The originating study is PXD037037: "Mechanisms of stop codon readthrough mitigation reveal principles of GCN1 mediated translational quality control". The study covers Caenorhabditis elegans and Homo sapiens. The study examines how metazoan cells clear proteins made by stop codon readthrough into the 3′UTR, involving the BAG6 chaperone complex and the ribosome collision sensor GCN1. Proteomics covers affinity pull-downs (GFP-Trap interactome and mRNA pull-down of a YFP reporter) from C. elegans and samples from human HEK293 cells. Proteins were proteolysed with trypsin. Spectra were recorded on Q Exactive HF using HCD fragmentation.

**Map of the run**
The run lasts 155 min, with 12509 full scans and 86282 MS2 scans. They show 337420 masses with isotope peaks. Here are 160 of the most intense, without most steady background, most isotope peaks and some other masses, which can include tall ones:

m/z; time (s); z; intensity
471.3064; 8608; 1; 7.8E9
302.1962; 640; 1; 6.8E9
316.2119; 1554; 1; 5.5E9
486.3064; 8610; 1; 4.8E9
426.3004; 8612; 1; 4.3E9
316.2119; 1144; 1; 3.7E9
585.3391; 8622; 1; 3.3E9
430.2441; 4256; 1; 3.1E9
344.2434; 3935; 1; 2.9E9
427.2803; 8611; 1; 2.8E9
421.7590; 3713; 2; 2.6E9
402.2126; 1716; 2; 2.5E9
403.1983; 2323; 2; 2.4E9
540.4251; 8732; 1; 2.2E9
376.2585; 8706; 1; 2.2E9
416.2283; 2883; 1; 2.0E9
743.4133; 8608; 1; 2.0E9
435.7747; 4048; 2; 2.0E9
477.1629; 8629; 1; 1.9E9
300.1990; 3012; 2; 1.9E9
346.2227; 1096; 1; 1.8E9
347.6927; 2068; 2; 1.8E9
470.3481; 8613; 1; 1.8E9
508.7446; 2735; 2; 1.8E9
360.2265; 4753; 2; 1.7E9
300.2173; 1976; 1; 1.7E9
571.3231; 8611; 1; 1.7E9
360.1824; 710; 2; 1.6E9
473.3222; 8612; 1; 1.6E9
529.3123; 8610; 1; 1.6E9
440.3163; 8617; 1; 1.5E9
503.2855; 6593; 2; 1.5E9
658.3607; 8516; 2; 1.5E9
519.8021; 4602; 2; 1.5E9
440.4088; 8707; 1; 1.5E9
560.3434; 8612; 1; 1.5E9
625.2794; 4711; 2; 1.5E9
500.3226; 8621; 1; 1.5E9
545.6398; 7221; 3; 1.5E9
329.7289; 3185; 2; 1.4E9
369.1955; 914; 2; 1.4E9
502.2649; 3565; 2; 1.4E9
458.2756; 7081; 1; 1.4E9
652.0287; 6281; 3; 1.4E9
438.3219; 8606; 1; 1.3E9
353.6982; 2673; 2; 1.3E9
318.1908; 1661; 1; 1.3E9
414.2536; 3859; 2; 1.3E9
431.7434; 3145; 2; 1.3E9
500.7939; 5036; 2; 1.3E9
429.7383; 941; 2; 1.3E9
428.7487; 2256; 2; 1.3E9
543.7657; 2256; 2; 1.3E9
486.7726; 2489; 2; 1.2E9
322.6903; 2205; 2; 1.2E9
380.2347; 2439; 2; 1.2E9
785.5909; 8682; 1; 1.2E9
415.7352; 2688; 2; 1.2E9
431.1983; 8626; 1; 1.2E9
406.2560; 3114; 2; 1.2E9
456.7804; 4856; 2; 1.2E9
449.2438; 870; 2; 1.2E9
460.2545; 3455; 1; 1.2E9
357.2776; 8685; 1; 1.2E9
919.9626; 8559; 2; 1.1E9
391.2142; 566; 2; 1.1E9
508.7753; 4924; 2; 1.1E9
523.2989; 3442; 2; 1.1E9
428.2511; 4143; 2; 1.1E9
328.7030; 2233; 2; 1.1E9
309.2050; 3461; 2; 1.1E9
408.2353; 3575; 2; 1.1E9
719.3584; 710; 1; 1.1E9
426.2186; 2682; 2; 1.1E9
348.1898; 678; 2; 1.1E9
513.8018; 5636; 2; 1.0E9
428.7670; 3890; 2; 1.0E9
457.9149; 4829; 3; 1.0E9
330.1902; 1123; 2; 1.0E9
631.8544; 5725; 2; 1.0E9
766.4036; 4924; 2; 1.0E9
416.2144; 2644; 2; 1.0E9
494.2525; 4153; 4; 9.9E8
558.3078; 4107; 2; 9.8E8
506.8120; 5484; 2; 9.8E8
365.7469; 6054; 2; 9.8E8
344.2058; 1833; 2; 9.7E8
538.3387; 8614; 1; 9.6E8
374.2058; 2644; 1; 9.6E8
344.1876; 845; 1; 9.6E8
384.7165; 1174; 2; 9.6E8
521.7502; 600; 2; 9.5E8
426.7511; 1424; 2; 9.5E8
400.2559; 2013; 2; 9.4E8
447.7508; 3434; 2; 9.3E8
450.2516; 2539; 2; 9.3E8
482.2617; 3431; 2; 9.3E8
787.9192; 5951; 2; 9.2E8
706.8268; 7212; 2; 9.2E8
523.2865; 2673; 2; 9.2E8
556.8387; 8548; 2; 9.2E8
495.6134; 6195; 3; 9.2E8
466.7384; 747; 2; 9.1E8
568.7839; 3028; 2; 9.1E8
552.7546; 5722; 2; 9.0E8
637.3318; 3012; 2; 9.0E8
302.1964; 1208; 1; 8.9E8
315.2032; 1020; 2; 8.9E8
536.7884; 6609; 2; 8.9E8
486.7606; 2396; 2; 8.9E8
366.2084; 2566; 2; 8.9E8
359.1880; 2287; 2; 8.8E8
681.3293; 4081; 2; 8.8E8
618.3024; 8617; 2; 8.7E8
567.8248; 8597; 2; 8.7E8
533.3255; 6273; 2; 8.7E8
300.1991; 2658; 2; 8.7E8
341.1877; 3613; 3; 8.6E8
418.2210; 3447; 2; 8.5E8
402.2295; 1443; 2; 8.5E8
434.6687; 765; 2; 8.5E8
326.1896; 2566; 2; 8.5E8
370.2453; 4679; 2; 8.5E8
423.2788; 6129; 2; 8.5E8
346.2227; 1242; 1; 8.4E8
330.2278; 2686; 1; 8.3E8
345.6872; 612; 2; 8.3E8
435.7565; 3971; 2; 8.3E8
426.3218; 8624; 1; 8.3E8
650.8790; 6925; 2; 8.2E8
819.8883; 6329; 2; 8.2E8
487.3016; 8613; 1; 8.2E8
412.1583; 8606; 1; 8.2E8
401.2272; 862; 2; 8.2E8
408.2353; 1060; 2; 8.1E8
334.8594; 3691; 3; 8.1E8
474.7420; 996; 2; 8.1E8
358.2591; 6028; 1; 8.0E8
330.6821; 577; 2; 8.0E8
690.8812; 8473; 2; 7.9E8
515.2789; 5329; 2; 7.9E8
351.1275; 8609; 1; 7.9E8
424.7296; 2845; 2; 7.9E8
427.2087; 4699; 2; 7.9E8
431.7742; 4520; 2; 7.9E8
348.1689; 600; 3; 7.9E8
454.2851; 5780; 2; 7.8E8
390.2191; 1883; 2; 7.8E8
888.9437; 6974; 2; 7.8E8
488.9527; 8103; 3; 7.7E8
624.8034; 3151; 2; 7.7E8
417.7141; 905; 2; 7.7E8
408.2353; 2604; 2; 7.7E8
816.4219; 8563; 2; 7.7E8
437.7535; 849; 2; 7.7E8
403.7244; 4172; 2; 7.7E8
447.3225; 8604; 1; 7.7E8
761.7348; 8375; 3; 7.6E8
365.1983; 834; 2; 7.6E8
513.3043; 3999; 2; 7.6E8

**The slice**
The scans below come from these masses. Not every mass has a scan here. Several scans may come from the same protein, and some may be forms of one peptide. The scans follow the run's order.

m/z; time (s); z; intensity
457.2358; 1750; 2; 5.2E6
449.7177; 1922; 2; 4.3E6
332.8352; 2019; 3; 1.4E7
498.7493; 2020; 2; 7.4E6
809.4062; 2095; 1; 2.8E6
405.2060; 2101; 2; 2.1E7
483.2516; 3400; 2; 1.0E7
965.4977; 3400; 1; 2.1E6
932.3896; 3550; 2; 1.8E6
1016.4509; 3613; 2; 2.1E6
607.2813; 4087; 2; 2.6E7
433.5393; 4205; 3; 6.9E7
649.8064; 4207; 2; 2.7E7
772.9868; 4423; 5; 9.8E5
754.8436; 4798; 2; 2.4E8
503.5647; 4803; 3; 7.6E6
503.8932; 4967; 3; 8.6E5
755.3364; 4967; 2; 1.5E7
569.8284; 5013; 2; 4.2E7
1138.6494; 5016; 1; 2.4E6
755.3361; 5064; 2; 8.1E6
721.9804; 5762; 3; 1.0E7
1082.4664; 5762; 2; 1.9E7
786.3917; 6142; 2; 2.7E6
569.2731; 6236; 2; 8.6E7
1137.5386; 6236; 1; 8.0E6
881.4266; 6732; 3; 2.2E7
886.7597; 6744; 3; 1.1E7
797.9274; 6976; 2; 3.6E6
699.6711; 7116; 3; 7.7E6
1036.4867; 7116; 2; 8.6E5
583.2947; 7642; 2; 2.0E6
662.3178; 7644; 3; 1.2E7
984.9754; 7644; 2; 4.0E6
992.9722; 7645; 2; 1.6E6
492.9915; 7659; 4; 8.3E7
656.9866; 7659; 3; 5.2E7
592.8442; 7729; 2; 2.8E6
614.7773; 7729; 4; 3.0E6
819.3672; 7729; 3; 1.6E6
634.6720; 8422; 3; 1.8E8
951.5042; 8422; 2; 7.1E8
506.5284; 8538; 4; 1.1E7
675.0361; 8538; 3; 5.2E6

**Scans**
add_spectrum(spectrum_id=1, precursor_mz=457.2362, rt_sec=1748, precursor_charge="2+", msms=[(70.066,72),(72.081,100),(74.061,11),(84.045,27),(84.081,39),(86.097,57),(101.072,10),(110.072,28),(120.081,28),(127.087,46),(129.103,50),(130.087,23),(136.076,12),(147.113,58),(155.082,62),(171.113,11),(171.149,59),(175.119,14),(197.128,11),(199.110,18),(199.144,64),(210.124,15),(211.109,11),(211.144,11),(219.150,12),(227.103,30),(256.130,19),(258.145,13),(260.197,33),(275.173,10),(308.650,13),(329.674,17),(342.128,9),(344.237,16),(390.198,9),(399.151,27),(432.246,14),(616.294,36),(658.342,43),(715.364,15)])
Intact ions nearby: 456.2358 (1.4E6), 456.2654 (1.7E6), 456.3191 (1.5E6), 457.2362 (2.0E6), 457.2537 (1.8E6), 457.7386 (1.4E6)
Ions assigned:
m/z 70.066: immonium P
m/z 74.061: immonium T
m/z 84.045: immonium E-18
m/z 84.081: immonium K-17
m/z 86.097: immonium L/I
m/z 127.087: a2
m/z 129.103: y1-18
m/z 130.087: y1-17
m/z 147.113: y1
m/z 155.082: b2
m/z 256.130: b3
m/z 260.197: y2
m/z 329.674: y6^2
m/z 399.151: internal PEGD
m/z 432.246: y4
m/z 658.342: y6
Call: GPTPEGDLK, probability 0.98

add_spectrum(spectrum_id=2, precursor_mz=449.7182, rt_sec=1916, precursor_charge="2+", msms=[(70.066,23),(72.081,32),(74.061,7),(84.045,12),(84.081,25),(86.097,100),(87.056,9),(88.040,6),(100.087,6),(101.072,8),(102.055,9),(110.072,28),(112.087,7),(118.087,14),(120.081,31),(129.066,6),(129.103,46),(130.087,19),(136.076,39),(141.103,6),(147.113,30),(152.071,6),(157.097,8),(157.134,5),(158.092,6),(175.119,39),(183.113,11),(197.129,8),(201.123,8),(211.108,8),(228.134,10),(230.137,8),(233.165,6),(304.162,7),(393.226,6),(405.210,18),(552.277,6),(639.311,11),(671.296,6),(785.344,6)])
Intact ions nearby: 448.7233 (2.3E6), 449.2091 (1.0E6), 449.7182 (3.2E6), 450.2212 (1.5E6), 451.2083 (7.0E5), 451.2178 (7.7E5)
Ions assigned: no assignments
Call: unassigned

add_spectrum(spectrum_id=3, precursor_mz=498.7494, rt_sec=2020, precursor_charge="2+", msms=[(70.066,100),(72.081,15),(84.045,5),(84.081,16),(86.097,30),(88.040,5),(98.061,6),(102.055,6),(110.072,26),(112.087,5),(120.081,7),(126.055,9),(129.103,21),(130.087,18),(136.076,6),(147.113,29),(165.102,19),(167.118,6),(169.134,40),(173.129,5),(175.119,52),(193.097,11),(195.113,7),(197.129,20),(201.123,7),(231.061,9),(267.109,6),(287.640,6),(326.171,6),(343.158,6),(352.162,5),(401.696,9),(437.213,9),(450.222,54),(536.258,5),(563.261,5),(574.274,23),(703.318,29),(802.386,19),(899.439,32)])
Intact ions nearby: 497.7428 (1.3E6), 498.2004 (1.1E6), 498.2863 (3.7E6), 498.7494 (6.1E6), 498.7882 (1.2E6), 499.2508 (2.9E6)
Ions assigned:
m/z 70.066: immonium P
m/z 72.081: immonium V
m/z 84.045: immonium E-18
m/z 88.040: immonium D
m/z 102.055: immonium E
m/z 110.072: immonium H
m/z 112.087: immonium R-17
m/z 120.081: immonium F
m/z 167.118: a2
m/z 169.134: internal PV-28
m/z 175.119: y1
m/z 195.113: b2
m/z 197.129: internal PV
m/z 267.109: internal EH
m/z 287.640: y4^2
m/z 326.171: internal PVE
m/z 343.158: y5-18^2
m/z 352.162: y5^2
m/z 401.696: y6^2
m/z 437.213: y3
m/z 450.222: y7^2
m/z 574.274: y4
m/z 703.318: y5
m/z 802.386: y6
m/z 899.439: y7
Call: PPVEHFDR, probability 0.99

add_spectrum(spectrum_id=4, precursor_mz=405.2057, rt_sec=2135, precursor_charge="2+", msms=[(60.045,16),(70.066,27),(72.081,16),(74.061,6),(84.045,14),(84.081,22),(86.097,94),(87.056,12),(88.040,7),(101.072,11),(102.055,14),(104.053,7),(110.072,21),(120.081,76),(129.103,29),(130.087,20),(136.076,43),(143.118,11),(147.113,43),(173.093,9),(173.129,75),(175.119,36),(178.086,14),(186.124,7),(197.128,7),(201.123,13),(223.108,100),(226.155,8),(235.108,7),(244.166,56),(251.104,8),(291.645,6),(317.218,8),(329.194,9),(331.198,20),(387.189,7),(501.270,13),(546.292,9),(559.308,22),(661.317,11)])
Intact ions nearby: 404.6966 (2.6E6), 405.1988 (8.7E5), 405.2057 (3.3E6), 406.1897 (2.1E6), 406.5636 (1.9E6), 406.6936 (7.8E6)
Ions assigned:
m/z 60.045: a1
m/z 70.066: immonium P
m/z 84.081: immonium K-17
m/z 86.097: immonium L/I
m/z 88.040: immonium D
m/z 129.103: y1-18
m/z 130.087: y1-17
m/z 136.076: immonium Y
m/z 147.113: y1
m/z 173.129: internal IS-28
m/z 201.123: internal IS
m/z 223.108: a2
m/z 226.155: y2-18
m/z 244.166: y2
m/z 251.104: b2
m/z 331.198: y3
m/z 559.308: y5
Call: SYDISPK, probability 0.99

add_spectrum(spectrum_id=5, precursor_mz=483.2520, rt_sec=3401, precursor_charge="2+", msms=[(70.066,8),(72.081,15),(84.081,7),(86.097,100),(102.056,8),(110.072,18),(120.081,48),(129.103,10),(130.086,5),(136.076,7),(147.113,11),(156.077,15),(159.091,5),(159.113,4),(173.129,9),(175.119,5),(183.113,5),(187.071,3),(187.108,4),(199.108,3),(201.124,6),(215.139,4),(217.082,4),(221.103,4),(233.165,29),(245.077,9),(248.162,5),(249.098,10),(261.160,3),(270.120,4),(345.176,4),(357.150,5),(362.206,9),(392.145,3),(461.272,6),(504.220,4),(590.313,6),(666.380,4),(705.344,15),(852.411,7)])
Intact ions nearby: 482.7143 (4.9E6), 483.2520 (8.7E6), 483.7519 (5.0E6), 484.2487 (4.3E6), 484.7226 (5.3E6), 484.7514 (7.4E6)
Ions assigned:
m/z 72.081: immonium V
m/z 84.081: immonium K-17
m/z 86.097: immonium L/I
m/z 102.056: immonium E
m/z 120.081: immonium F
m/z 129.103: y1-18
m/z 130.086: y1-17
m/z 147.113: y1
m/z 217.082: internal DE-28
m/z 233.165: a2
m/z 245.077: internal DE
m/z 248.162: y2
m/z 261.160: b2
m/z 345.176: y3-17
m/z 362.206: y3
m/z 392.145: internal FDE
m/z 461.272: y4
m/z 590.313: y5
m/z 705.344: y6
m/z 852.411: y7
Call: LFDEVNTK, probability 0.99

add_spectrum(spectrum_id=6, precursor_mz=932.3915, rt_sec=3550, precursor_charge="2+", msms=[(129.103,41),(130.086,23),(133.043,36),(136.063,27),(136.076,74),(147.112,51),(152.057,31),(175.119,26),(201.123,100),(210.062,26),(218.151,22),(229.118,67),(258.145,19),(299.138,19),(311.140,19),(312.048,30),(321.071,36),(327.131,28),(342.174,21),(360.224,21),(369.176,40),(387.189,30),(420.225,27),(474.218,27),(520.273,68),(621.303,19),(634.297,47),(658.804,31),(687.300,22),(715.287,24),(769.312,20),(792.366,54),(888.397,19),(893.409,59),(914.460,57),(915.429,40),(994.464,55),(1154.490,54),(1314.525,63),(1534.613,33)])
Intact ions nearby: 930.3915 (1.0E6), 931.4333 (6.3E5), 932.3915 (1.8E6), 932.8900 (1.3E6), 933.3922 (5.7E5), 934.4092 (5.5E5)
Ions assigned:
m/z 129.103: y1-18
m/z 130.086: y1-17
m/z 133.043: immonium C(cam)
m/z 136.076: immonium Y
m/z 147.112: y1
m/z 201.123: a2
m/z 229.118: b2
m/z 321.071: internal C(+57.02)C(+57.02)
m/z 360.224: y3
m/z 369.176: b4-18
m/z 387.189: b4
m/z 634.297: y5
m/z 792.366: y7
m/z 893.409: y8
m/z 994.464: y9
m/z 1154.490: y10
m/z 1314.525: y11
m/z 1534.613: y13
Call: DITGYC(+57.02)C(+57.02)TTGTNC(+57.02)NVK, probability 0.99

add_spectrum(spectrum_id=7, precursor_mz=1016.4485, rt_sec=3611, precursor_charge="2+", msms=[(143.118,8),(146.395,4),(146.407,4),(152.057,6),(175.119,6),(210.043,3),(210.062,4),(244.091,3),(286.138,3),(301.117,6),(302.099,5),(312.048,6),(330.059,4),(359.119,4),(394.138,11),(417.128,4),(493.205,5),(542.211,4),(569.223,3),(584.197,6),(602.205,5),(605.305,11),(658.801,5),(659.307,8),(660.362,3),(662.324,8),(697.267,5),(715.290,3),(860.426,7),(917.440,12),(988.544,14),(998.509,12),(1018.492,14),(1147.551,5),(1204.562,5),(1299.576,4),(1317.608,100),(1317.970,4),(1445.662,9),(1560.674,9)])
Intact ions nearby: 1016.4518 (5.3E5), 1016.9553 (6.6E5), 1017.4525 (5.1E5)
Ions assigned:
m/z 143.118: a2
m/z 175.119: y1
m/z 244.091: internal DGA
m/z 286.138: b3
m/z 302.099: internal DGE
m/z 359.119: internal GEDG
m/z 417.128: internal DGED
m/z 569.223: b6-18
m/z 605.305: y5
m/z 659.307: y13^2
m/z 662.324: y6
m/z 697.267: b8-18
m/z 715.290: b8
m/z 860.426: y8
m/z 917.440: y9
m/z 1018.492: y10
m/z 1147.551: y11
m/z 1204.562: y12
m/z 1299.576: y13-18
m/z 1317.608: y13
m/z 1445.662: y15
m/z 1560.674: y16
Call: GIDGEDGAP(+15.99)GETGPTGPP(+15.99)GYR, probability 0.70

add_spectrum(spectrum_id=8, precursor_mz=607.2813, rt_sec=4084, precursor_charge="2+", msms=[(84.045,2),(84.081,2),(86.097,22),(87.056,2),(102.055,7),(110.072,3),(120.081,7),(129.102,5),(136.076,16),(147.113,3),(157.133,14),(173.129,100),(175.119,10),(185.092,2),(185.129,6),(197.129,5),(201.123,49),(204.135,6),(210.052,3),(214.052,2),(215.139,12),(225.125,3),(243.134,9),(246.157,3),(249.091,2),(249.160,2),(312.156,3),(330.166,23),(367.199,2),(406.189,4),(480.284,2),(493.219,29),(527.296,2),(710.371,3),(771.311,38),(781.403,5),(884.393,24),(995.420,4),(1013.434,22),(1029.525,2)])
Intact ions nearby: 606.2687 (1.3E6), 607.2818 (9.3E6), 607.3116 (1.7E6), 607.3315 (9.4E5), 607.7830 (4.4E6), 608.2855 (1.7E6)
Ions assigned:
m/z 84.045: immonium E-18
m/z 86.097: immonium L/I
m/z 102.055: immonium E
m/z 136.076: immonium Y
m/z 173.129: a2
m/z 175.119: y1
m/z 201.123: b2
m/z 215.139: internal LE-28
m/z 225.125: internal LE-18
m/z 243.134: internal LE
m/z 246.157: y2
m/z 312.156: b3-18
m/z 330.166: b3
m/z 406.189: y3
m/z 493.219: y4
m/z 771.311: y6
m/z 884.393: y7
m/z 995.420: y8-18
m/z 1013.434: y8
Call: SLELYDSC(+57.02)AR, probability 0.99

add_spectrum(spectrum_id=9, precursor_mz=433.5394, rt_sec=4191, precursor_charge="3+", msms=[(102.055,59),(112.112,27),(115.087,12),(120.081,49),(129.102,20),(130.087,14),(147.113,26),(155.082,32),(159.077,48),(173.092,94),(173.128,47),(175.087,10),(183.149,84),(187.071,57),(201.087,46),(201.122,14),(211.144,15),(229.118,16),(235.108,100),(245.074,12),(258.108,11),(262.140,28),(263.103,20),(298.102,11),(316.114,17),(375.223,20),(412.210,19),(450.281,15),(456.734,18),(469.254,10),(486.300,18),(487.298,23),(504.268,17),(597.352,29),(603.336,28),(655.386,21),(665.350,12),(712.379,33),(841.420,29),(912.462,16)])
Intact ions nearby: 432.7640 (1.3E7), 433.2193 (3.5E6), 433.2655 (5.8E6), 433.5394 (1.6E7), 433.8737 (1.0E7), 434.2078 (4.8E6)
Ions assigned:
m/z 102.055: immonium E
m/z 120.081: immonium F
m/z 129.102: y1-18
m/z 130.087: y1-17
m/z 147.113: y1
m/z 173.092: a2
m/z 201.087: b2
m/z 258.108: internal DAA
m/z 298.102: b3-18
m/z 316.114: b3
m/z 412.210: y6-18^2
m/z 450.281: y3
m/z 456.734: y7^2
m/z 597.352: y4
m/z 712.379: y5
m/z 841.420: y6
m/z 912.462: y7
Call: AEDAAEDFFRK, probability 0.99

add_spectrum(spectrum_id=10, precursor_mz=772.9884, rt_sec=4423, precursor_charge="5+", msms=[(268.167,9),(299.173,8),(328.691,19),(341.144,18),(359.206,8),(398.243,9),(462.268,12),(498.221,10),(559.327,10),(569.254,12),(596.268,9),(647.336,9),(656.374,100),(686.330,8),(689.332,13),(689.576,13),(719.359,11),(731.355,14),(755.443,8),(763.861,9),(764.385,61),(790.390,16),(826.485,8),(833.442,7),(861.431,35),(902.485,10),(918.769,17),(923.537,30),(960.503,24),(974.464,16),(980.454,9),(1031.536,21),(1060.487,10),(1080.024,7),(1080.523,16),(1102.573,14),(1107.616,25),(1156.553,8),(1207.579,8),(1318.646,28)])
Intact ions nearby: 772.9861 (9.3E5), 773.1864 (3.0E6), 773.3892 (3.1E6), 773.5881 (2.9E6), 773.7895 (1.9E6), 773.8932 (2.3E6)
Ions assigned:
m/z 268.167: internal PAV
m/z 328.691: y6^2
m/z 341.144: internal PQD
m/z 462.268: y9^2
m/z 559.327: y5
m/z 596.268: internal PSAPQD
m/z 647.336: b6
m/z 656.374: y6
m/z 731.355: b14^2
m/z 755.443: y7
m/z 826.485: y8
m/z 918.769: b26^3
m/z 923.537: y9
m/z 1080.024: b20^2
m/z 1080.523: b20^2 iso1
m/z 1107.616: y11
m/z 1207.579: b23^2
Call: HVTATHPDELTTASHPQPTHPSAPQDPSPAVPSTPVR, probability 0.90

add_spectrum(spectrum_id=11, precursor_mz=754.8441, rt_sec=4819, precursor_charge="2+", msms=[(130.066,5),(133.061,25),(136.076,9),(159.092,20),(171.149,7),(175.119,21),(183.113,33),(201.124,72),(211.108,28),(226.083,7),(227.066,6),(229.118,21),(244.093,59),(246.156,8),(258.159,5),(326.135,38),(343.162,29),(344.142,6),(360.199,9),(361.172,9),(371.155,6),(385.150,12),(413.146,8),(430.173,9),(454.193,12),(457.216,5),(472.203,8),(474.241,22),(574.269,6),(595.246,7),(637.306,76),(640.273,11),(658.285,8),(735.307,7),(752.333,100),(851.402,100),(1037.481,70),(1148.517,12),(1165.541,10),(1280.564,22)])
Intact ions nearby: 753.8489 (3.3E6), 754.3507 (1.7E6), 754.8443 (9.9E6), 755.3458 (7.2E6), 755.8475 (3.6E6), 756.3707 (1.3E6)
Ions assigned:
m/z 136.076: immonium Y
m/z 159.092: immonium W
m/z 175.119: y1
m/z 201.124: a2
m/z 211.108: b2-18
m/z 229.118: b2
m/z 244.093: internal DQ
m/z 246.156: y2
m/z 326.135: b3-18
m/z 343.162: internal VDQ
m/z 344.142: b3
m/z 360.199: y3
m/z 430.173: internal DQW
m/z 454.193: b4-18
m/z 457.216: y4-17
m/z 472.203: b4
m/z 474.241: y4
m/z 574.269: y9-18^2
m/z 637.306: y5
m/z 640.273: b5-18
m/z 658.285: b5
m/z 735.307: y6-17
m/z 752.333: y6
m/z 851.402: y7
m/z 1037.481: y8
m/z 1148.517: y9-17
m/z 1165.541: y9
m/z 1280.564: y10
Call: EVDQWVDYNNAR, probability 0.99

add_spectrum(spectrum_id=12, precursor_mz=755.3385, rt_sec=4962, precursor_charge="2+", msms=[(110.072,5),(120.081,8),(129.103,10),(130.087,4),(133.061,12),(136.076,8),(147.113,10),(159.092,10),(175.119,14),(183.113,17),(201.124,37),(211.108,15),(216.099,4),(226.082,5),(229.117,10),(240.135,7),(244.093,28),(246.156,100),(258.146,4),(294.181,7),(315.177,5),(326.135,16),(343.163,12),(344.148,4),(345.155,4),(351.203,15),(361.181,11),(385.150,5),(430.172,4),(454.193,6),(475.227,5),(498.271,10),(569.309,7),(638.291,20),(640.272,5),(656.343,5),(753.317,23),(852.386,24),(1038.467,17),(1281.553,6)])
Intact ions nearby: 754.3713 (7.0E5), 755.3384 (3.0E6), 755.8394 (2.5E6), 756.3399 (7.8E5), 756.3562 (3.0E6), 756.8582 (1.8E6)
Compared with scan 11, the neutral mass is about 0.99 Da heavier. Recurring here: that scan's b2, b3, y1 and y2. Moved by the same mass: scan 11's y3 to 361.181, y4 to 475.227, y5 to 638.291, y6 to 753.317, y7 to 852.386.
Ions assigned:
m/z 136.076: immonium Y
m/z 159.092: immonium W
m/z 175.119: y1
m/z 201.124: a2
m/z 211.108: b2-18
m/z 216.099: internal DQ-28
m/z 229.117: b2
m/z 244.093: internal DQ
m/z 246.156: y2
m/z 326.135: b3-18
m/z 343.163: internal VDQ
m/z 344.148: b3
m/z 361.181: y3
m/z 430.172: internal DQW
m/z 454.193: b4-18
m/z 475.227: y4
m/z 638.291: y5
m/z 640.272: b5-18
m/z 753.317: y6
m/z 852.386: y7
m/z 1038.467: y8
m/z 1281.553: y10
Call: EVDQWVDYNN(+0.98)AR, probability 0.99

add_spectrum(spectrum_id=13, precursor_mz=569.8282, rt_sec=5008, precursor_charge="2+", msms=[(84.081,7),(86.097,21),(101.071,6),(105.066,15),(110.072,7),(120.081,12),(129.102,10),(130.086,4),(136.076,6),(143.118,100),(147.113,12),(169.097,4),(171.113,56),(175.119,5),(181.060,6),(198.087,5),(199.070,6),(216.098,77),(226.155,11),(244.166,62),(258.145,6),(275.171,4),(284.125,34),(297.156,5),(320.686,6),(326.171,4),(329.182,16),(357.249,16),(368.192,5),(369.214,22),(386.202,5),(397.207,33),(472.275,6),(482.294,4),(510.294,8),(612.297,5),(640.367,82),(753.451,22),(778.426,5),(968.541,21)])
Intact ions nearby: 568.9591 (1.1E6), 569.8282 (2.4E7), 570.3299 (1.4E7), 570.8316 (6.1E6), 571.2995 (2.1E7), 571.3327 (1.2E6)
Ions assigned:
m/z 84.081: immonium K-17
m/z 86.097: immonium L/I
m/z 101.071: immonium Q
m/z 129.102: y1-18
m/z 130.086: y1-17
m/z 143.118: a2
m/z 147.113: y1
m/z 169.097: internal PA
m/z 171.113: b2
m/z 198.087: internal SQ-18
m/z 216.098: internal SQ
m/z 226.155: y2-18
m/z 244.166: y2
m/z 258.145: b3
m/z 284.125: internal PAD
m/z 320.686: y6^2
m/z 326.171: internal DLP
m/z 329.182: internal SQL
m/z 357.249: y3
m/z 368.192: b4-18
m/z 386.202: b4
m/z 397.207: internal LPAD
m/z 472.275: y4
m/z 640.367: y6
m/z 753.451: y7
m/z 968.541: y9
Call: AVSQLPADLPK, probability 0.99

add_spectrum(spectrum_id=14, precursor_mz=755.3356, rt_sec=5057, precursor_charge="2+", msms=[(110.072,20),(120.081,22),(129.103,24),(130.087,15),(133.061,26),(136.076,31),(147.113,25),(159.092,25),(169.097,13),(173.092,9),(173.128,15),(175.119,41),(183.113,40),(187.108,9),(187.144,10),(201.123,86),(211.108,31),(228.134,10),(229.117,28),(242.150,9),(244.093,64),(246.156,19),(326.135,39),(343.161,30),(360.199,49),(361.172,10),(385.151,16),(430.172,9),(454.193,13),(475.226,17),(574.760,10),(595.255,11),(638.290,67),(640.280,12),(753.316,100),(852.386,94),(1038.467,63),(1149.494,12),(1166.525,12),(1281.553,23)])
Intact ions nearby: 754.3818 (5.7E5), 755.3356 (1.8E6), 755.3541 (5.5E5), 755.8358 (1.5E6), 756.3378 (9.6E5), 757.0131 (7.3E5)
The same precursor as scan 12, but 2 min later. A modification may sit on another residue here, which would move the fragments between the two sites. Shared peaks include scan 12's y1, y2, y4, y5, y6, y7, y8 and y10.
Ions assigned:
m/z 136.076: immonium Y
m/z 159.092: immonium W
m/z 175.119: y1
m/z 201.123: a2
m/z 211.108: b2-18
m/z 229.117: b2
m/z 244.093: internal DQ
m/z 246.156: y2
m/z 326.135: b3-18
m/z 343.161: internal VDQ
m/z 360.199: y3
m/z 430.172: internal DQW
m/z 454.193: b4-18
m/z 475.226: y4
m/z 574.760: y9-18^2
m/z 638.290: y5
m/z 753.316: y6
m/z 852.386: y7
m/z 1038.467: y8
m/z 1149.494: y9-17
m/z 1166.525: y9
m/z 1281.553: y10
Call: EVDQWVDYN(+0.98)NAR, probability 0.99

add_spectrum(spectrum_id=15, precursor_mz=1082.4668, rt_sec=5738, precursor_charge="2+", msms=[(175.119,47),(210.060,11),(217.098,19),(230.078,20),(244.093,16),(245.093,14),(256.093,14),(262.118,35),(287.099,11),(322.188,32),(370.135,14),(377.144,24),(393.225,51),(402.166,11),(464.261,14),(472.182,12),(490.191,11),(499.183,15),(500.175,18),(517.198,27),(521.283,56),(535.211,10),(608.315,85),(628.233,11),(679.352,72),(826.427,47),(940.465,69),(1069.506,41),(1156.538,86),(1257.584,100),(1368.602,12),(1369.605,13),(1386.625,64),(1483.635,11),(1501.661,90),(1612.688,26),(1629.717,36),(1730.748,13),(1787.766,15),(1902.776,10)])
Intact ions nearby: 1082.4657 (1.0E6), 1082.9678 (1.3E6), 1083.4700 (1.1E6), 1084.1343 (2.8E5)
Ions assigned:
m/z 175.119: y1
m/z 230.078: internal ND
m/z 244.093: internal QD
m/z 245.093: b2-17
m/z 262.118: b2
m/z 287.099: internal NDG
m/z 322.188: y2
m/z 377.144: b3
m/z 393.225: y3
m/z 464.261: y4
m/z 517.198: b5-18
m/z 521.283: y5
m/z 535.211: b5
m/z 608.315: y6
m/z 679.352: y7
m/z 826.427: y8
m/z 940.465: y9
m/z 1069.506: y10
m/z 1156.538: y11
m/z 1257.584: y12
m/z 1368.602: y13-18
m/z 1369.605: y13-17
m/z 1386.625: y13
m/z 1483.635: y14-18
m/z 1501.661: y14
m/z 1612.688: y15-17
m/z 1629.717: y15
m/z 1730.748: y16
m/z 1787.766: y17
Call: FNDGTQDETSENFASGAAFR, probability 0.99

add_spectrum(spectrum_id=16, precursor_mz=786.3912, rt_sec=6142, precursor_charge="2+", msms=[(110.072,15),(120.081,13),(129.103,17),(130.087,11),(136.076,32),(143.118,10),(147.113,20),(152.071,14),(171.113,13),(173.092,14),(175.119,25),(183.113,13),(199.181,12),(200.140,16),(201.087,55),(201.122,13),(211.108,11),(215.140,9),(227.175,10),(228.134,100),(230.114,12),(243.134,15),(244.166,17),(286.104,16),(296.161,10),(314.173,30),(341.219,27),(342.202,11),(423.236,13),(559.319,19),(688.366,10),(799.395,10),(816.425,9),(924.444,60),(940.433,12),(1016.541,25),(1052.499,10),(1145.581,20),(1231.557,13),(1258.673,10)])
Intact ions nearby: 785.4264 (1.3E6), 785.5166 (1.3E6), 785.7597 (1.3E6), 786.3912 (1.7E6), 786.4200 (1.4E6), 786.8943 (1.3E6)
Ions assigned: no assignments
Call: unidentified

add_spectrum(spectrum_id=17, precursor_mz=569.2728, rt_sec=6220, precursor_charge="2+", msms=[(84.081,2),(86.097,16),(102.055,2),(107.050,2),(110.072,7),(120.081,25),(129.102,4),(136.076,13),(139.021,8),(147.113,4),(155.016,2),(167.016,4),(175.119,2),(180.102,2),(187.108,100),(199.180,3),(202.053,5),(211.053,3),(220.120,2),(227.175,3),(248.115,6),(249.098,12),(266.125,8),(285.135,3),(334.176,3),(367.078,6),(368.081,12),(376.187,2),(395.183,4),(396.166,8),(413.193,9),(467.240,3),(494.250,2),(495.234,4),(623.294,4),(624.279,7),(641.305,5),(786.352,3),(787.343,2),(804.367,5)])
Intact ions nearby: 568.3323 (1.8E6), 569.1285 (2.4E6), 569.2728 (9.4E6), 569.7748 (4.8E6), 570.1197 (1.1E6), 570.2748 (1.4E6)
Ions assigned:
m/z 102.055: immonium E
m/z 110.072: immonium H
m/z 120.081: immonium F
m/z 136.076: immonium Y
m/z 187.108: y2
m/z 248.115: b2-18
m/z 249.098: b2-17
m/z 266.125: b2
m/z 285.135: internal HF
m/z 334.176: y3
m/z 376.187: internal FVE
m/z 395.183: b3-18
m/z 396.166: b3-17
m/z 413.193: b3
m/z 494.250: b4-18
m/z 495.234: b4-17
m/z 623.294: b5-18
m/z 624.279: b5-17
m/z 641.305: b5
m/z 786.352: b6-18
m/z 787.343: b6-17
m/z 804.367: b6
Call: QHFVEYFPA, probability 0.99

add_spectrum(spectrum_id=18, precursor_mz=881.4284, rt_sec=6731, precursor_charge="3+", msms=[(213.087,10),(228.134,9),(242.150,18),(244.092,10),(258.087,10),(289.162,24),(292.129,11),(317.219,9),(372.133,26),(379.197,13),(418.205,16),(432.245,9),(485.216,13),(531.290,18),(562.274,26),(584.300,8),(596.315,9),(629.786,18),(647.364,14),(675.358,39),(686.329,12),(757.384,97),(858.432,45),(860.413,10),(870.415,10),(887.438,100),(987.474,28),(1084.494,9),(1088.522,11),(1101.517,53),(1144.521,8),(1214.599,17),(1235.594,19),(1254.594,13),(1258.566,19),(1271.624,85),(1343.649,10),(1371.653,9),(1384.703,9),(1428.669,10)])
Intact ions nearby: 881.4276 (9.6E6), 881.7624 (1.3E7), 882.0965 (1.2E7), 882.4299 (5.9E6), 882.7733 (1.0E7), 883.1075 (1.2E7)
Ions assigned:
m/z 213.087: internal PD
m/z 228.134: internal NI
m/z 244.092: internal NE
m/z 289.162: y2
m/z 292.129: b2
m/z 372.133: internal PC(+57.02)N
m/z 379.197: y6^2
m/z 418.205: y3
m/z 485.216: internal PC(+57.02)NI
m/z 531.290: y4
m/z 562.274: b4
m/z 629.786: b10^2
m/z 647.364: a5
m/z 675.358: b5
m/z 686.329: b11^2
m/z 757.384: y6
m/z 858.432: y7
m/z 870.415: b7-17
m/z 887.438: b7
m/z 987.474: y8
m/z 1084.494: y9-17
m/z 1101.517: y9
m/z 1144.521: b9
m/z 1214.599: y10
m/z 1254.594: y11-17
m/z 1258.566: b10
m/z 1271.624: y11
m/z 1343.649: a11
m/z 1371.653: b11
m/z 1384.703: y12
m/z 1428.669: b12
Call: YQNRIPDPC(+57.02)NIGLNETPEIENR, probability 0.99

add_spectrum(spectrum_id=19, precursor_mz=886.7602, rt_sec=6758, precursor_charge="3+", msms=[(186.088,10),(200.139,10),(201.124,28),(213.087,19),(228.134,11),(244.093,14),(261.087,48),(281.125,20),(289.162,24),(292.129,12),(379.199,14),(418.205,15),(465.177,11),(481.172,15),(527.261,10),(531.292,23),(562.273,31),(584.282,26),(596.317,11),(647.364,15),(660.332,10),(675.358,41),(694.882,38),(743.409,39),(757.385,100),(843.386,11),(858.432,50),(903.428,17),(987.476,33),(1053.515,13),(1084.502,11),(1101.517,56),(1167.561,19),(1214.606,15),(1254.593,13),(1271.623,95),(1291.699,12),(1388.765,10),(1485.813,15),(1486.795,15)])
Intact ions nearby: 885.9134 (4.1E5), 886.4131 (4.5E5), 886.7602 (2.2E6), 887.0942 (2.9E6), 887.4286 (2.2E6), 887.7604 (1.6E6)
Against scan 18, the neutral mass is about 16.00 Da heavier. The peaks in common include scan 18's y4, y6, y6^2, y7, y8, y9, y10 and y11. Moved by the same mass: scan 18's b7 to 903.428.
Ions assigned:
m/z 200.139: internal NI-28
m/z 213.087: internal DP
m/z 228.134: internal NI
m/z 244.093: internal NE
m/z 289.162: y2
m/z 292.129: b2
m/z 379.199: y6^2
m/z 418.205: y3
m/z 531.292: y4
m/z 562.273: b4
m/z 647.364: a5
m/z 660.332: y5
m/z 675.358: b5
m/z 757.385: y6
m/z 858.432: y7
m/z 903.428: b7
m/z 987.476: y8
m/z 1084.502: y9-17
m/z 1101.517: y9
m/z 1214.606: y10
m/z 1254.593: y11-17
m/z 1271.623: y11
Call: YQNRIP(+15.99)DPC(+57.02)NIGLNETPEIENR, probability 0.70

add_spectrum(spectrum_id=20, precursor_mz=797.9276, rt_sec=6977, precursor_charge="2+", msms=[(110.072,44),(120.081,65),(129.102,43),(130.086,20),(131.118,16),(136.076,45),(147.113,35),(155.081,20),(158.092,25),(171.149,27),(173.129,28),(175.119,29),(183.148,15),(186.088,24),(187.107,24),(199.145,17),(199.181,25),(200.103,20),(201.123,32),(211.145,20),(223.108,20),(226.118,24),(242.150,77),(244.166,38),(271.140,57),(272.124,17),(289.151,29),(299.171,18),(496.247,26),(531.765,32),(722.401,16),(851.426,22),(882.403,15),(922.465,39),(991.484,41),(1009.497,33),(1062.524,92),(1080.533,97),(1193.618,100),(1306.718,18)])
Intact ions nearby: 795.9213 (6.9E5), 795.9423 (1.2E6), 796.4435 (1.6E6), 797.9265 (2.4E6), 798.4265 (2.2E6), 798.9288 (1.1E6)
Ions assigned:
m/z 110.072: immonium H
m/z 171.149: a2
m/z 173.129: internal VT-28
m/z 199.145: b2
m/z 200.103: internal QA
m/z 201.123: internal VT
m/z 242.150: internal LQ
m/z 271.140: y3-18
m/z 272.124: y3-17
m/z 289.151: y3
m/z 496.247: b10-18^2
m/z 531.765: b11-18^2
m/z 851.426: b8
m/z 922.465: b9
m/z 991.484: b10-18
m/z 1009.497: b10
m/z 1062.524: b11-18
m/z 1080.533: b11
m/z 1193.618: b12
Call: VVTVAHDEASALLQAA, probability 0.90

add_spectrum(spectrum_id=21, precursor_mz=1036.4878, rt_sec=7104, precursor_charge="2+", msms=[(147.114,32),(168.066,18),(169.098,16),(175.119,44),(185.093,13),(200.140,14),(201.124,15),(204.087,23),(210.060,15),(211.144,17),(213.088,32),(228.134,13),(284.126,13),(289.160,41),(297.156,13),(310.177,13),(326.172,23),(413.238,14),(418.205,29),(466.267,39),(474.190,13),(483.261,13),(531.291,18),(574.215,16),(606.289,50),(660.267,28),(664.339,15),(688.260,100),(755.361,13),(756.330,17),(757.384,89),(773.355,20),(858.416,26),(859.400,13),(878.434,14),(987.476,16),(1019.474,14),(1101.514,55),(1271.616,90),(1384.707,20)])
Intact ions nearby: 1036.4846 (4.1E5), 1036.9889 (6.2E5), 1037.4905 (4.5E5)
Compared with scan 18, this peptide measures about 570.30 Da lighter. Shared peaks include that scan's y2, y3, y4, y6, y8, y9, y11 and y12. Shifted by that mass: scan 18's b9 to 574.215 (b5 here), b10 to 688.260 (b6 here).
Ions assigned:
m/z 175.119: y1
m/z 185.093: internal PD-28
m/z 200.140: internal NI-28
m/z 211.144: b2
m/z 213.088: internal PD
m/z 228.134: internal NI
m/z 289.160: y2
m/z 326.172: b3
m/z 418.205: y3
m/z 531.291: y4
m/z 574.215: b5
m/z 660.267: a6
m/z 688.260: b6
m/z 757.384: y6
m/z 987.476: y8
m/z 1101.514: y9
m/z 1271.616: y11
m/z 1384.707: y12
Call: IPDPC(+47.98)NIGLNETPEIENR, probability 0.85

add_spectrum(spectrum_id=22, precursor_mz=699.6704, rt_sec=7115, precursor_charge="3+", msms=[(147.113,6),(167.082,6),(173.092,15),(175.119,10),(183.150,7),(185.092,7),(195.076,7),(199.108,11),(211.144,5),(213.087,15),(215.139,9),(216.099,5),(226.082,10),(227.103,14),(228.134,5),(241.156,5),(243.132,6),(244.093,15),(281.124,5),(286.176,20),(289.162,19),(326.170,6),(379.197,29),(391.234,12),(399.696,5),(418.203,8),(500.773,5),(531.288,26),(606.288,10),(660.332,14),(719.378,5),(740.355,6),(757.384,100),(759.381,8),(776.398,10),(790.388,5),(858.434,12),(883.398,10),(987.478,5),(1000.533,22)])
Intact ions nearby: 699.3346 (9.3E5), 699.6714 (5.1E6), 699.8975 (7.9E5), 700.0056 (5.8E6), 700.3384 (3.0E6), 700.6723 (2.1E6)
Against scan 21, this peptide measures about 25.03 Da heavier. Recurring here: that scan's b2, b3, y1, y2, y3, y4, y6 and y8.
Ions assigned:
m/z 175.119: y1
m/z 183.150: a2
m/z 185.092: internal PD-28
m/z 199.108: internal TP
m/z 211.144: b2
m/z 213.087: internal PD
m/z 215.139: internal EI-28
m/z 216.099: internal NE-28
m/z 226.082: internal NE-18
m/z 227.103: internal PE
m/z 228.134: internal NI
m/z 243.132: internal EI
m/z 244.093: internal NE
m/z 289.162: y2
m/z 326.170: b3
m/z 379.197: y6^2
m/z 418.203: y3
m/z 531.288: y4
m/z 660.332: y5
m/z 740.355: y6-17
m/z 757.384: y6
m/z 858.434: y7
m/z 883.398: b8
m/z 987.478: y8
Call: IPDP(+15.99)C(+57.02)NIGLNETPEIENR, probability 0.70

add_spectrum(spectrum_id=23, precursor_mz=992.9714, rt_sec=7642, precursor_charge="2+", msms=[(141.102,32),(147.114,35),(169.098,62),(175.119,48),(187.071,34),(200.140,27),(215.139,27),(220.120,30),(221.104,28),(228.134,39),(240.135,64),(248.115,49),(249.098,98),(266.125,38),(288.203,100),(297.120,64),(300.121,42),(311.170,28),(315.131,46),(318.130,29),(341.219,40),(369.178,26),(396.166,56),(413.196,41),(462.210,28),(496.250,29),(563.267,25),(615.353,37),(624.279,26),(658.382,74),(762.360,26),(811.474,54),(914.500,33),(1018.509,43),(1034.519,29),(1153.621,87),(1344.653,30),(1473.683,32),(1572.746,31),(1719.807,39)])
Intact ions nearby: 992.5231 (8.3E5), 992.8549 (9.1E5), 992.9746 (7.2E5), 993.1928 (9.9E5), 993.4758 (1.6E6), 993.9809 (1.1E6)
Ions assigned:
m/z 175.119: y1
m/z 248.115: b2-18
m/z 249.098: b2-17
m/z 266.125: b2
m/z 288.203: y2
m/z 396.166: b3-17
m/z 413.196: b3
m/z 624.279: b5-17
m/z 1034.519: y8
m/z 1344.653: y10
m/z 1473.683: y11
m/z 1572.746: y12
m/z 1719.807: y13
Call: QHFVEYFP(+15.99)AHFYDLR, probability 0.35; alternatively QHFVEYFPAH(+15.99)FYDLR, probability 0.20

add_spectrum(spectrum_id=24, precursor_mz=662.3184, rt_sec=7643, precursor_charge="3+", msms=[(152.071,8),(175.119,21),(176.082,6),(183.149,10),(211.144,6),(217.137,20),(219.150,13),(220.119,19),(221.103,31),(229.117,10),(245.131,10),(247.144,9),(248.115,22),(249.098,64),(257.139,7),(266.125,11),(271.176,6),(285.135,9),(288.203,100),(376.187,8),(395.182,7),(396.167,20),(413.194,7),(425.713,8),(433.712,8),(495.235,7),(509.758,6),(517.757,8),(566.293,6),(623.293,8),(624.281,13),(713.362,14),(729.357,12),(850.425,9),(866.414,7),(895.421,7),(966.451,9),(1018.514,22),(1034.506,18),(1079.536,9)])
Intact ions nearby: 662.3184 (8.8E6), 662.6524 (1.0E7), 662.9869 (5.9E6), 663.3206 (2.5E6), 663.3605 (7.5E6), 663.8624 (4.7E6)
Ions assigned:
m/z 175.119: y1
m/z 219.150: internal FV-28
m/z 229.117: internal VE
m/z 247.144: internal FV
m/z 248.115: b2-18
m/z 249.098: b2-17
m/z 257.139: internal HF-28
m/z 266.125: b2
m/z 271.176: y2-17
m/z 285.135: internal HF
m/z 288.203: y2
m/z 376.187: internal FVE
m/z 395.182: b3-18
m/z 396.167: b3-17
m/z 413.194: b3
m/z 425.713: y6^2
m/z 495.235: b4-17
m/z 517.757: y8^2
m/z 566.293: y4
m/z 623.293: b5-18
m/z 624.281: b5-17
m/z 713.362: y5
m/z 850.425: y6
m/z 1034.506: y8
Call: QHFVEYFP(+15.99)AHFYDLR, probability 0.40; alternatively QHFVEYFPAH(+15.99)FYDLR, probability 0.35

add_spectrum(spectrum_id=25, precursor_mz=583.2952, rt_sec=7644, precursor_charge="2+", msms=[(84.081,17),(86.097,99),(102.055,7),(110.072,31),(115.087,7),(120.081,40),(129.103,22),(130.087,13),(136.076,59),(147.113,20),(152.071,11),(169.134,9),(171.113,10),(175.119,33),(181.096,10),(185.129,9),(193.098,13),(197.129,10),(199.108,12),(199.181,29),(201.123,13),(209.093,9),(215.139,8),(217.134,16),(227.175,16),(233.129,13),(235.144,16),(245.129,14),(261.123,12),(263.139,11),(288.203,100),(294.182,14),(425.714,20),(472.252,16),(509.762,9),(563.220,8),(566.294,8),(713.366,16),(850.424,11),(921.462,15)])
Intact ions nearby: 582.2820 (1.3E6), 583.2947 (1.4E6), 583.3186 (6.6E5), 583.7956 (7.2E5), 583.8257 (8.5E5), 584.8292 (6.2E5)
Ions assigned:
m/z 86.097: immonium L/I
m/z 110.072: immonium H
m/z 120.081: immonium F
m/z 136.076: immonium Y
m/z 175.119: y1
m/z 217.134: a2
m/z 245.129: b2
m/z 288.203: y2
m/z 425.714: y6^2
m/z 509.762: y8^2
m/z 566.294: y4
m/z 713.366: y5
m/z 850.424: y6
m/z 921.462: y7
Call: FPAHFYDLR, probability 0.99

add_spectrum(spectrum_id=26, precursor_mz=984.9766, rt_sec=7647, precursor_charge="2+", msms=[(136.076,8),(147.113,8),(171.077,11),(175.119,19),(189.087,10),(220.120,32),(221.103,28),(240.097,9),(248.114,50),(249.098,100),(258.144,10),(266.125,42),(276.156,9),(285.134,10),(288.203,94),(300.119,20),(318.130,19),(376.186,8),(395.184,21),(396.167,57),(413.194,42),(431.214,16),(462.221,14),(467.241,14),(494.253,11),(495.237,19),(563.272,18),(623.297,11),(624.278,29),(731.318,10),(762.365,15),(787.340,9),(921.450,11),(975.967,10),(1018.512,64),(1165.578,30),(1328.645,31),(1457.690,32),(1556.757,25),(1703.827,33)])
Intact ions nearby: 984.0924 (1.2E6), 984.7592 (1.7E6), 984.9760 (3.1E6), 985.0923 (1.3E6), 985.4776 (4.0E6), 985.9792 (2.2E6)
Compared with scan 25, the neutral mass is about 803.36 Da heavier. The two peak together, so the shorter may have broken off the longer in the ion source. Shared peaks include that scan's y1, y2 and y7.
Ions assigned:
m/z 136.076: immonium Y
m/z 175.119: y1
m/z 248.114: b2-18
m/z 249.098: b2-17
m/z 266.125: b2
m/z 285.134: internal HF
m/z 288.203: y2
m/z 376.186: internal FVE
m/z 395.184: b3-18
m/z 396.167: b3-17
m/z 413.194: b3
m/z 494.253: b4-18
m/z 495.237: b4-17
m/z 623.297: b5-18
m/z 624.278: b5-17
m/z 731.318: internal PAHFYD
m/z 787.340: b6-17
m/z 921.450: y7
m/z 975.967: precursor-18^2
m/z 1018.512: y8
m/z 1165.578: y9
m/z 1328.645: y10
m/z 1457.690: y11
m/z 1556.757: y12
m/z 1703.827: y13
Call: QHFVEYFPAHFYDLR, probability 0.99

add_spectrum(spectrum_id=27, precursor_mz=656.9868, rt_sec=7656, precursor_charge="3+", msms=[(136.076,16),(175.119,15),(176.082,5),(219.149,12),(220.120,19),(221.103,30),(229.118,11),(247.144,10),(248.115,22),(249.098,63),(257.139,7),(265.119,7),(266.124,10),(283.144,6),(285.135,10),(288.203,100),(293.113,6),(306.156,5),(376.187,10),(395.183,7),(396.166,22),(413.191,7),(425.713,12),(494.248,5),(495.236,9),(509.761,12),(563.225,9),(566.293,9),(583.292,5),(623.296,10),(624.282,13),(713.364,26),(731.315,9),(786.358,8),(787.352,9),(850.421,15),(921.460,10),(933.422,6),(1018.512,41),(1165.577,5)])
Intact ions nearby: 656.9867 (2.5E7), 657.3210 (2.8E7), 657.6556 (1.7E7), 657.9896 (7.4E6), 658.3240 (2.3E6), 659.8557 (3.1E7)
Same neutral mass as scan 26, in a different charge state and at about the same time. Recurring here: scan 26's b2, b3, y1, y2, y7, y8 and y9.
Ions assigned:
m/z 136.076: immonium Y
m/z 175.119: y1
m/z 219.149: internal FV-28
m/z 229.118: internal VE
m/z 247.144: internal FV
m/z 248.115: b2-18
m/z 249.098: b2-17
m/z 257.139: internal HF-28
m/z 265.119: internal EY-28
m/z 266.124: b2
m/z 285.135: internal HF
m/z 288.203: y2
m/z 293.113: internal EY
m/z 306.156: internal PAH
m/z 376.187: internal FVE
m/z 395.183: b3-18
m/z 396.166: b3-17
m/z 413.191: b3
m/z 425.713: y6^2
m/z 494.248: b4-18
m/z 495.236: b4-17
m/z 509.761: y8^2
m/z 563.225: internal HFYD
m/z 566.293: y4
m/z 583.292: y9^2
m/z 623.296: b5-18
m/z 624.282: b5-17
m/z 713.364: y5
m/z 731.315: internal PAHFYD
m/z 786.358: b6-18
m/z 850.421: y6
m/z 921.460: y7
m/z 933.422: b7-18
m/z 1018.512: y8
m/z 1165.577: y9
Call: QHFVEYFPAHFYDLR, probability 0.99

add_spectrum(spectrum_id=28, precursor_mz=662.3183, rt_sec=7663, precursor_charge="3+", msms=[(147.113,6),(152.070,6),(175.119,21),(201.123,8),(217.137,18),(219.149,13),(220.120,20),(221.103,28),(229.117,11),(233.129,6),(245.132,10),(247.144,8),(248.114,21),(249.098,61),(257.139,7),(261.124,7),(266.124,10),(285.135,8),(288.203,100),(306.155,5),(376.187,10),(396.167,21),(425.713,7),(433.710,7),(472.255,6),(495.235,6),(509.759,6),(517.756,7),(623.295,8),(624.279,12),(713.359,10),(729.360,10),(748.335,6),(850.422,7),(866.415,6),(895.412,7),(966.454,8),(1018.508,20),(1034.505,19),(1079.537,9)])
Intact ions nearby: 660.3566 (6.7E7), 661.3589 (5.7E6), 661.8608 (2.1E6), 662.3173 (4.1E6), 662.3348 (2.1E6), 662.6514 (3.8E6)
Ions assigned:
m/z 175.119: y1
m/z 201.123: internal VE-28
m/z 219.149: internal FV-28
m/z 229.117: internal VE
m/z 233.129: internal FP(+15.99)-28
m/z 247.144: internal FV
m/z 248.114: b2-18
m/z 249.098: b2-17
m/z 257.139: internal HF-28
m/z 261.124: internal FP(+15.99)
m/z 266.124: b2
m/z 285.135: internal HF
m/z 288.203: y2
m/z 376.187: internal FVE
m/z 396.167: b3-17
m/z 425.713: y6^2
m/z 495.235: b4-17
m/z 517.756: y8^2
m/z 623.295: b5-18
m/z 624.279: b5-17
m/z 713.359: y5
m/z 850.422: y6
m/z 1034.505: y8
Call: QHFVEYFP(+15.99)AHFYDLR, probability 0.20; alternatively QHFVEYFPAH(+15.99)FYDLR, probability 0.15

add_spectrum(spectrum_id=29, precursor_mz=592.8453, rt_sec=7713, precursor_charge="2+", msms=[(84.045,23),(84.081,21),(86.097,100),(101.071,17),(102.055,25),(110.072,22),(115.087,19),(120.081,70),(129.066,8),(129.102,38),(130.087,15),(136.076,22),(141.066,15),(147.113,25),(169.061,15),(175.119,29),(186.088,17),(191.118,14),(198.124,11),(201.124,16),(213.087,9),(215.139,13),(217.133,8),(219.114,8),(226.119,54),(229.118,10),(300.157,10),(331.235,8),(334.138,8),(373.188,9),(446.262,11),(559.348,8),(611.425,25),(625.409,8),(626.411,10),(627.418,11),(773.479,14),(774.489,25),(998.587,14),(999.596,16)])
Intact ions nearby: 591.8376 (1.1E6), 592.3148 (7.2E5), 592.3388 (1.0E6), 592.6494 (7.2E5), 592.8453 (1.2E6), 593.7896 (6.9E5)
Ions assigned:
m/z 84.045: immonium Q-17
m/z 86.097: immonium L/I
m/z 101.071: immonium Q
m/z 120.081: immonium F
m/z 169.061: b2-17
m/z 175.119: y1
m/z 186.088: b2
m/z 373.188: internal PQF
m/z 627.418: y5
m/z 774.489: y6
m/z 999.596: y8
Call: ANPQFP(+15.99)ILIR, probability 0.35

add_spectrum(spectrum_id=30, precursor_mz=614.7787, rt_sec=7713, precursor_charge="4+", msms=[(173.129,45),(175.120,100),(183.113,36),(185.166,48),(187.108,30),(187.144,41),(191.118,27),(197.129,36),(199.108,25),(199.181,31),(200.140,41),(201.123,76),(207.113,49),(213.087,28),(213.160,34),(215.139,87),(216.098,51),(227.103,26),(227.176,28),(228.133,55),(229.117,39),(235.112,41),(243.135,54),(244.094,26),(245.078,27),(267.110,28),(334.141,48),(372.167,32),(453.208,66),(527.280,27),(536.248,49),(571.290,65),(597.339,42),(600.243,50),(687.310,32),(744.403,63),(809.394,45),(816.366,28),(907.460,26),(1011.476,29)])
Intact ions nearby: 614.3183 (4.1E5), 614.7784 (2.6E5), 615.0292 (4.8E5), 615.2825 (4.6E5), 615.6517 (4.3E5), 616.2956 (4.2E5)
Ions assigned:
m/z 175.120: y1
m/z 207.113: a2
m/z 235.112: b2
m/z 372.167: b3
m/z 453.208: y3
m/z 536.248: y4-64
m/z 600.243: y4
m/z 687.310: b6
m/z 816.366: b7
Call: AYHTVDEADLEHFQSLM(+15.99)YDR, probability 0.90

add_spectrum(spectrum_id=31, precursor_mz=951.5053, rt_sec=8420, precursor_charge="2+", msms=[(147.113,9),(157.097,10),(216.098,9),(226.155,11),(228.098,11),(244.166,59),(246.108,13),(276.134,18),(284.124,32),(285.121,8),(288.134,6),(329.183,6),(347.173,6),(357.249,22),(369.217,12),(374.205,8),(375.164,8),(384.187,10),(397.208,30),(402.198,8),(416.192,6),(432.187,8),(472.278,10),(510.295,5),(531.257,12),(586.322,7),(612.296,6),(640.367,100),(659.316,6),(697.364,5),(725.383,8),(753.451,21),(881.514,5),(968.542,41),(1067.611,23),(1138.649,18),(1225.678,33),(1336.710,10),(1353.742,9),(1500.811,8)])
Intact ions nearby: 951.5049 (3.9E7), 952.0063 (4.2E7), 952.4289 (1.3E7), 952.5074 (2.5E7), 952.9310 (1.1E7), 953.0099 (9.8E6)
Relative to scan 13, this peptide measures about 763.35 Da heavier. The peaks in common include that scan's y1, y2, y3, y4, y6, y7 and y9.
Ions assigned:
m/z 147.113: y1
m/z 157.097: b2
m/z 216.098: internal QS
m/z 226.155: y2-18
m/z 228.098: internal SGT-18
m/z 244.166: y2
m/z 246.108: internal SGT
m/z 276.134: internal FQ
m/z 284.124: internal PAD
m/z 329.183: internal SQL
m/z 357.249: y3
m/z 374.205: a5
m/z 384.187: b5-18
m/z 397.208: internal LPAD
m/z 402.198: b5
m/z 472.278: y4
m/z 531.257: b6-18
m/z 640.367: y6
m/z 659.316: b7-18
m/z 753.451: y7
m/z 881.514: y8
m/z 968.542: y9
m/z 1067.611: y10
m/z 1138.649: y11
m/z 1225.678: y12
m/z 1336.710: y13-17
m/z 1353.742: y13
m/z 1500.811: y14
Call: GVSGTFQSAVSQLPADLPK, probability 0.99

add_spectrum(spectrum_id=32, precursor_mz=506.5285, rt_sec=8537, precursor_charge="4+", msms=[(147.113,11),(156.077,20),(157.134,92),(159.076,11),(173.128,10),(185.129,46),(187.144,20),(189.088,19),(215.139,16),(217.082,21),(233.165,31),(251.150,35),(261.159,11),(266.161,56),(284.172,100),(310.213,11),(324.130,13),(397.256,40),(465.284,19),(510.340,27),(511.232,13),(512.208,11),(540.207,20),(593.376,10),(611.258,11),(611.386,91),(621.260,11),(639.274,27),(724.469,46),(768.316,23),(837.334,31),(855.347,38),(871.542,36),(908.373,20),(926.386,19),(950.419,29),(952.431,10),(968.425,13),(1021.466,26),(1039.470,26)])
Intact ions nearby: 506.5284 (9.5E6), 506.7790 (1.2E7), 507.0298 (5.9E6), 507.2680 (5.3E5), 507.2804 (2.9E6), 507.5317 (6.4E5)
Ions assigned:
m/z 147.113: y1
m/z 157.134: a2
m/z 159.076: internal AS
m/z 185.129: b2
m/z 187.144: internal LT-28
m/z 189.088: internal SE-28
m/z 215.139: internal LT
m/z 217.082: internal SE
m/z 233.165: internal IF-28
m/z 251.150: internal LH
m/z 261.159: internal IF
m/z 266.161: y2-18
m/z 284.172: y2
m/z 324.130: internal ADH
m/z 397.256: y3
m/z 465.284: internal TLLH
m/z 510.340: y4
m/z 511.232: b10-18^2
m/z 593.376: y5-18
m/z 611.386: y5
m/z 724.469: y6
m/z 871.542: y7
m/z 952.431: b9
m/z 1021.466: b10-18
m/z 1039.470: b10
Call: LASEADHVESIFLTLLHK, probability 0.99

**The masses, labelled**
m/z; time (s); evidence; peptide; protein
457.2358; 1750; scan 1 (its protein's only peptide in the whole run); GPTPEGDLK; dpy-10 (rests on one peptide)
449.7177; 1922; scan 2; unlabelled; -
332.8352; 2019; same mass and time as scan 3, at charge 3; PPVEHFDR; atp-5
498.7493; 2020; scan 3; PPVEHFDR; atp-5
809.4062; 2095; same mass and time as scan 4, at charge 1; SYDISPK; Sigma non-opioid intracellular receptor 1 (O02109)
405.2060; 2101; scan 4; SYDISPK; Sigma non-opioid intracellular receptor 1 (O02109)
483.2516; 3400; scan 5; LFDEVNTK; Glucosidase 2 subunit beta (G5EC87)
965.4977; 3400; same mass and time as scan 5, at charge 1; LFDEVNTK; Glucosidase 2 subunit beta (G5EC87)
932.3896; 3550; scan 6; DITGYC(+57.02)C(+57.02)TTGTNC(+57.02)NVK; gfi-1
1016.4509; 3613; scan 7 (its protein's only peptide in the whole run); GIDGEDGAP(+15.99)GETGPTGPP(+15.99)GYR (uncertain); dpy-10, if the peptide is right (rests on one peptide)
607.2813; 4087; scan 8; SLELYDSC(+57.02)AR; gfi-1
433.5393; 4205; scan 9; AEDAAEDFFRK; sft-4
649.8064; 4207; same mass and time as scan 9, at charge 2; AEDAAEDFFRK; sft-4
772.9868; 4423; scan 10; HVTATHPDELTTASHPQPTHPSAPQDPSPAVPSTPVR; rab-33
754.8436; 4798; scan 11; EVDQWVDYNNAR; atp-5
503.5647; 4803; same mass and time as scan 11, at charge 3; EVDQWVDYNNAR; atp-5
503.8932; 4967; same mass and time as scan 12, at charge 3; EVDQWVDYNN(+0.98)AR; atp-5
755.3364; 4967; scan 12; EVDQWVDYNN(+0.98)AR; atp-5
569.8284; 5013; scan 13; AVSQLPADLPK; atp-5
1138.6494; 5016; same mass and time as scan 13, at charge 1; AVSQLPADLPK; atp-5
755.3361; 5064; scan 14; EVDQWVDYN(+0.98)NAR; atp-5
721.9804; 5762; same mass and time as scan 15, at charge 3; FNDGTQDETSENFASGAAFR; Sigma non-opioid intracellular receptor 1 (O02109)
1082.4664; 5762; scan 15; FNDGTQDETSENFASGAAFR; Sigma non-opioid intracellular receptor 1 (O02109)
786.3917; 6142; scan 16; unlabelled; -
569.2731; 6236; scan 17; QHFVEYFPA; atp-5
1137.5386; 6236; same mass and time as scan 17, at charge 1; QHFVEYFPA; atp-5
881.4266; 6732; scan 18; YQNRIPDPC(+57.02)NIGLNETPEIENR; atp-5
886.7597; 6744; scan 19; YQNRIP(+15.99)DPC(+57.02)NIGLNETPEIENR (uncertain); atp-5, if the peptide is right
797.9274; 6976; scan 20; VVTVAHDEASALLQAA; nova-1
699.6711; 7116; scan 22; IPDP(+15.99)C(+57.02)NIGLNETPEIENR (uncertain); atp-5, if the peptide is right
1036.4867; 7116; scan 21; IPDPC(+47.98)NIGLNETPEIENR; atp-5
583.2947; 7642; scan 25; FPAHFYDLR; atp-5
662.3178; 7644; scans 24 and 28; QHFVEYFP(+15.99)AHFYDLR (only a guess); atp-5, if the peptide is right
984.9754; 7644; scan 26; QHFVEYFPAHFYDLR; atp-5
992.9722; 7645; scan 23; QHFVEYFP(+15.99)AHFYDLR (only a guess); atp-5, if the peptide is right
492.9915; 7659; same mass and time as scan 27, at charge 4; QHFVEYFPAHFYDLR; atp-5
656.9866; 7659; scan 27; QHFVEYFPAHFYDLR; atp-5
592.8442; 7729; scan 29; ANPQFP(+15.99)ILIR (only a guess); ndua-2, if the peptide is right
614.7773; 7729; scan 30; AYHTVDEADLEHFQSLM(+15.99)YDR; Glucosidase 2 subunit beta (G5EC87)
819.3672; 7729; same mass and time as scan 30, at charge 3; AYHTVDEADLEHFQSLM(+15.99)YDR; Glucosidase 2 subunit beta (G5EC87)
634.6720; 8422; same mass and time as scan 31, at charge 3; GVSGTFQSAVSQLPADLPK; atp-5
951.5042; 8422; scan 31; GVSGTFQSAVSQLPADLPK; atp-5
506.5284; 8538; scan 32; LASEADHVESIFLTLLHK; rab-33
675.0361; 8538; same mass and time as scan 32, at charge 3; LASEADHVESIFLTLLHK; rab-33

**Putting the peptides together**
- Scans 3, 11, 12, 13, 14, 17, 18, 21, 25, 26, 27 and 31: 9 peptides of ATP synthase subunit d, mitochondrial (atp-5, Q17763). These scans cover residues 35-53, 94-105 and 131-175 of its 191 residues. Scans 19, 22, 23, 24 and 28 may belong here too.
- Scans 4 and 15: 2 peptides of Sigma non-opioid intracellular receptor 1 (CELE_W08F4.3, O02109). These scans cover residues 29-35 and 130-149 of its 228 residues.
- Scans 5 and 30: 2 peptides of Glucosidase 2 subunit beta (CELE_ZK1307.8, G5EC87). These scans cover residues 260-279 and 359-366 of its 507 residues.
- Scans 6 and 8: 2 peptides of ET module (gfi-1, Q94246). These scans cover residues 1152-1161 and 1935-1950 of its 2153 residues.
- Scans 10 and 32: 2 peptides of Ras-related protein Rab-33 (rab-33, Q20365). These scans cover residues 25-61 and 250-267 of its 307 residues.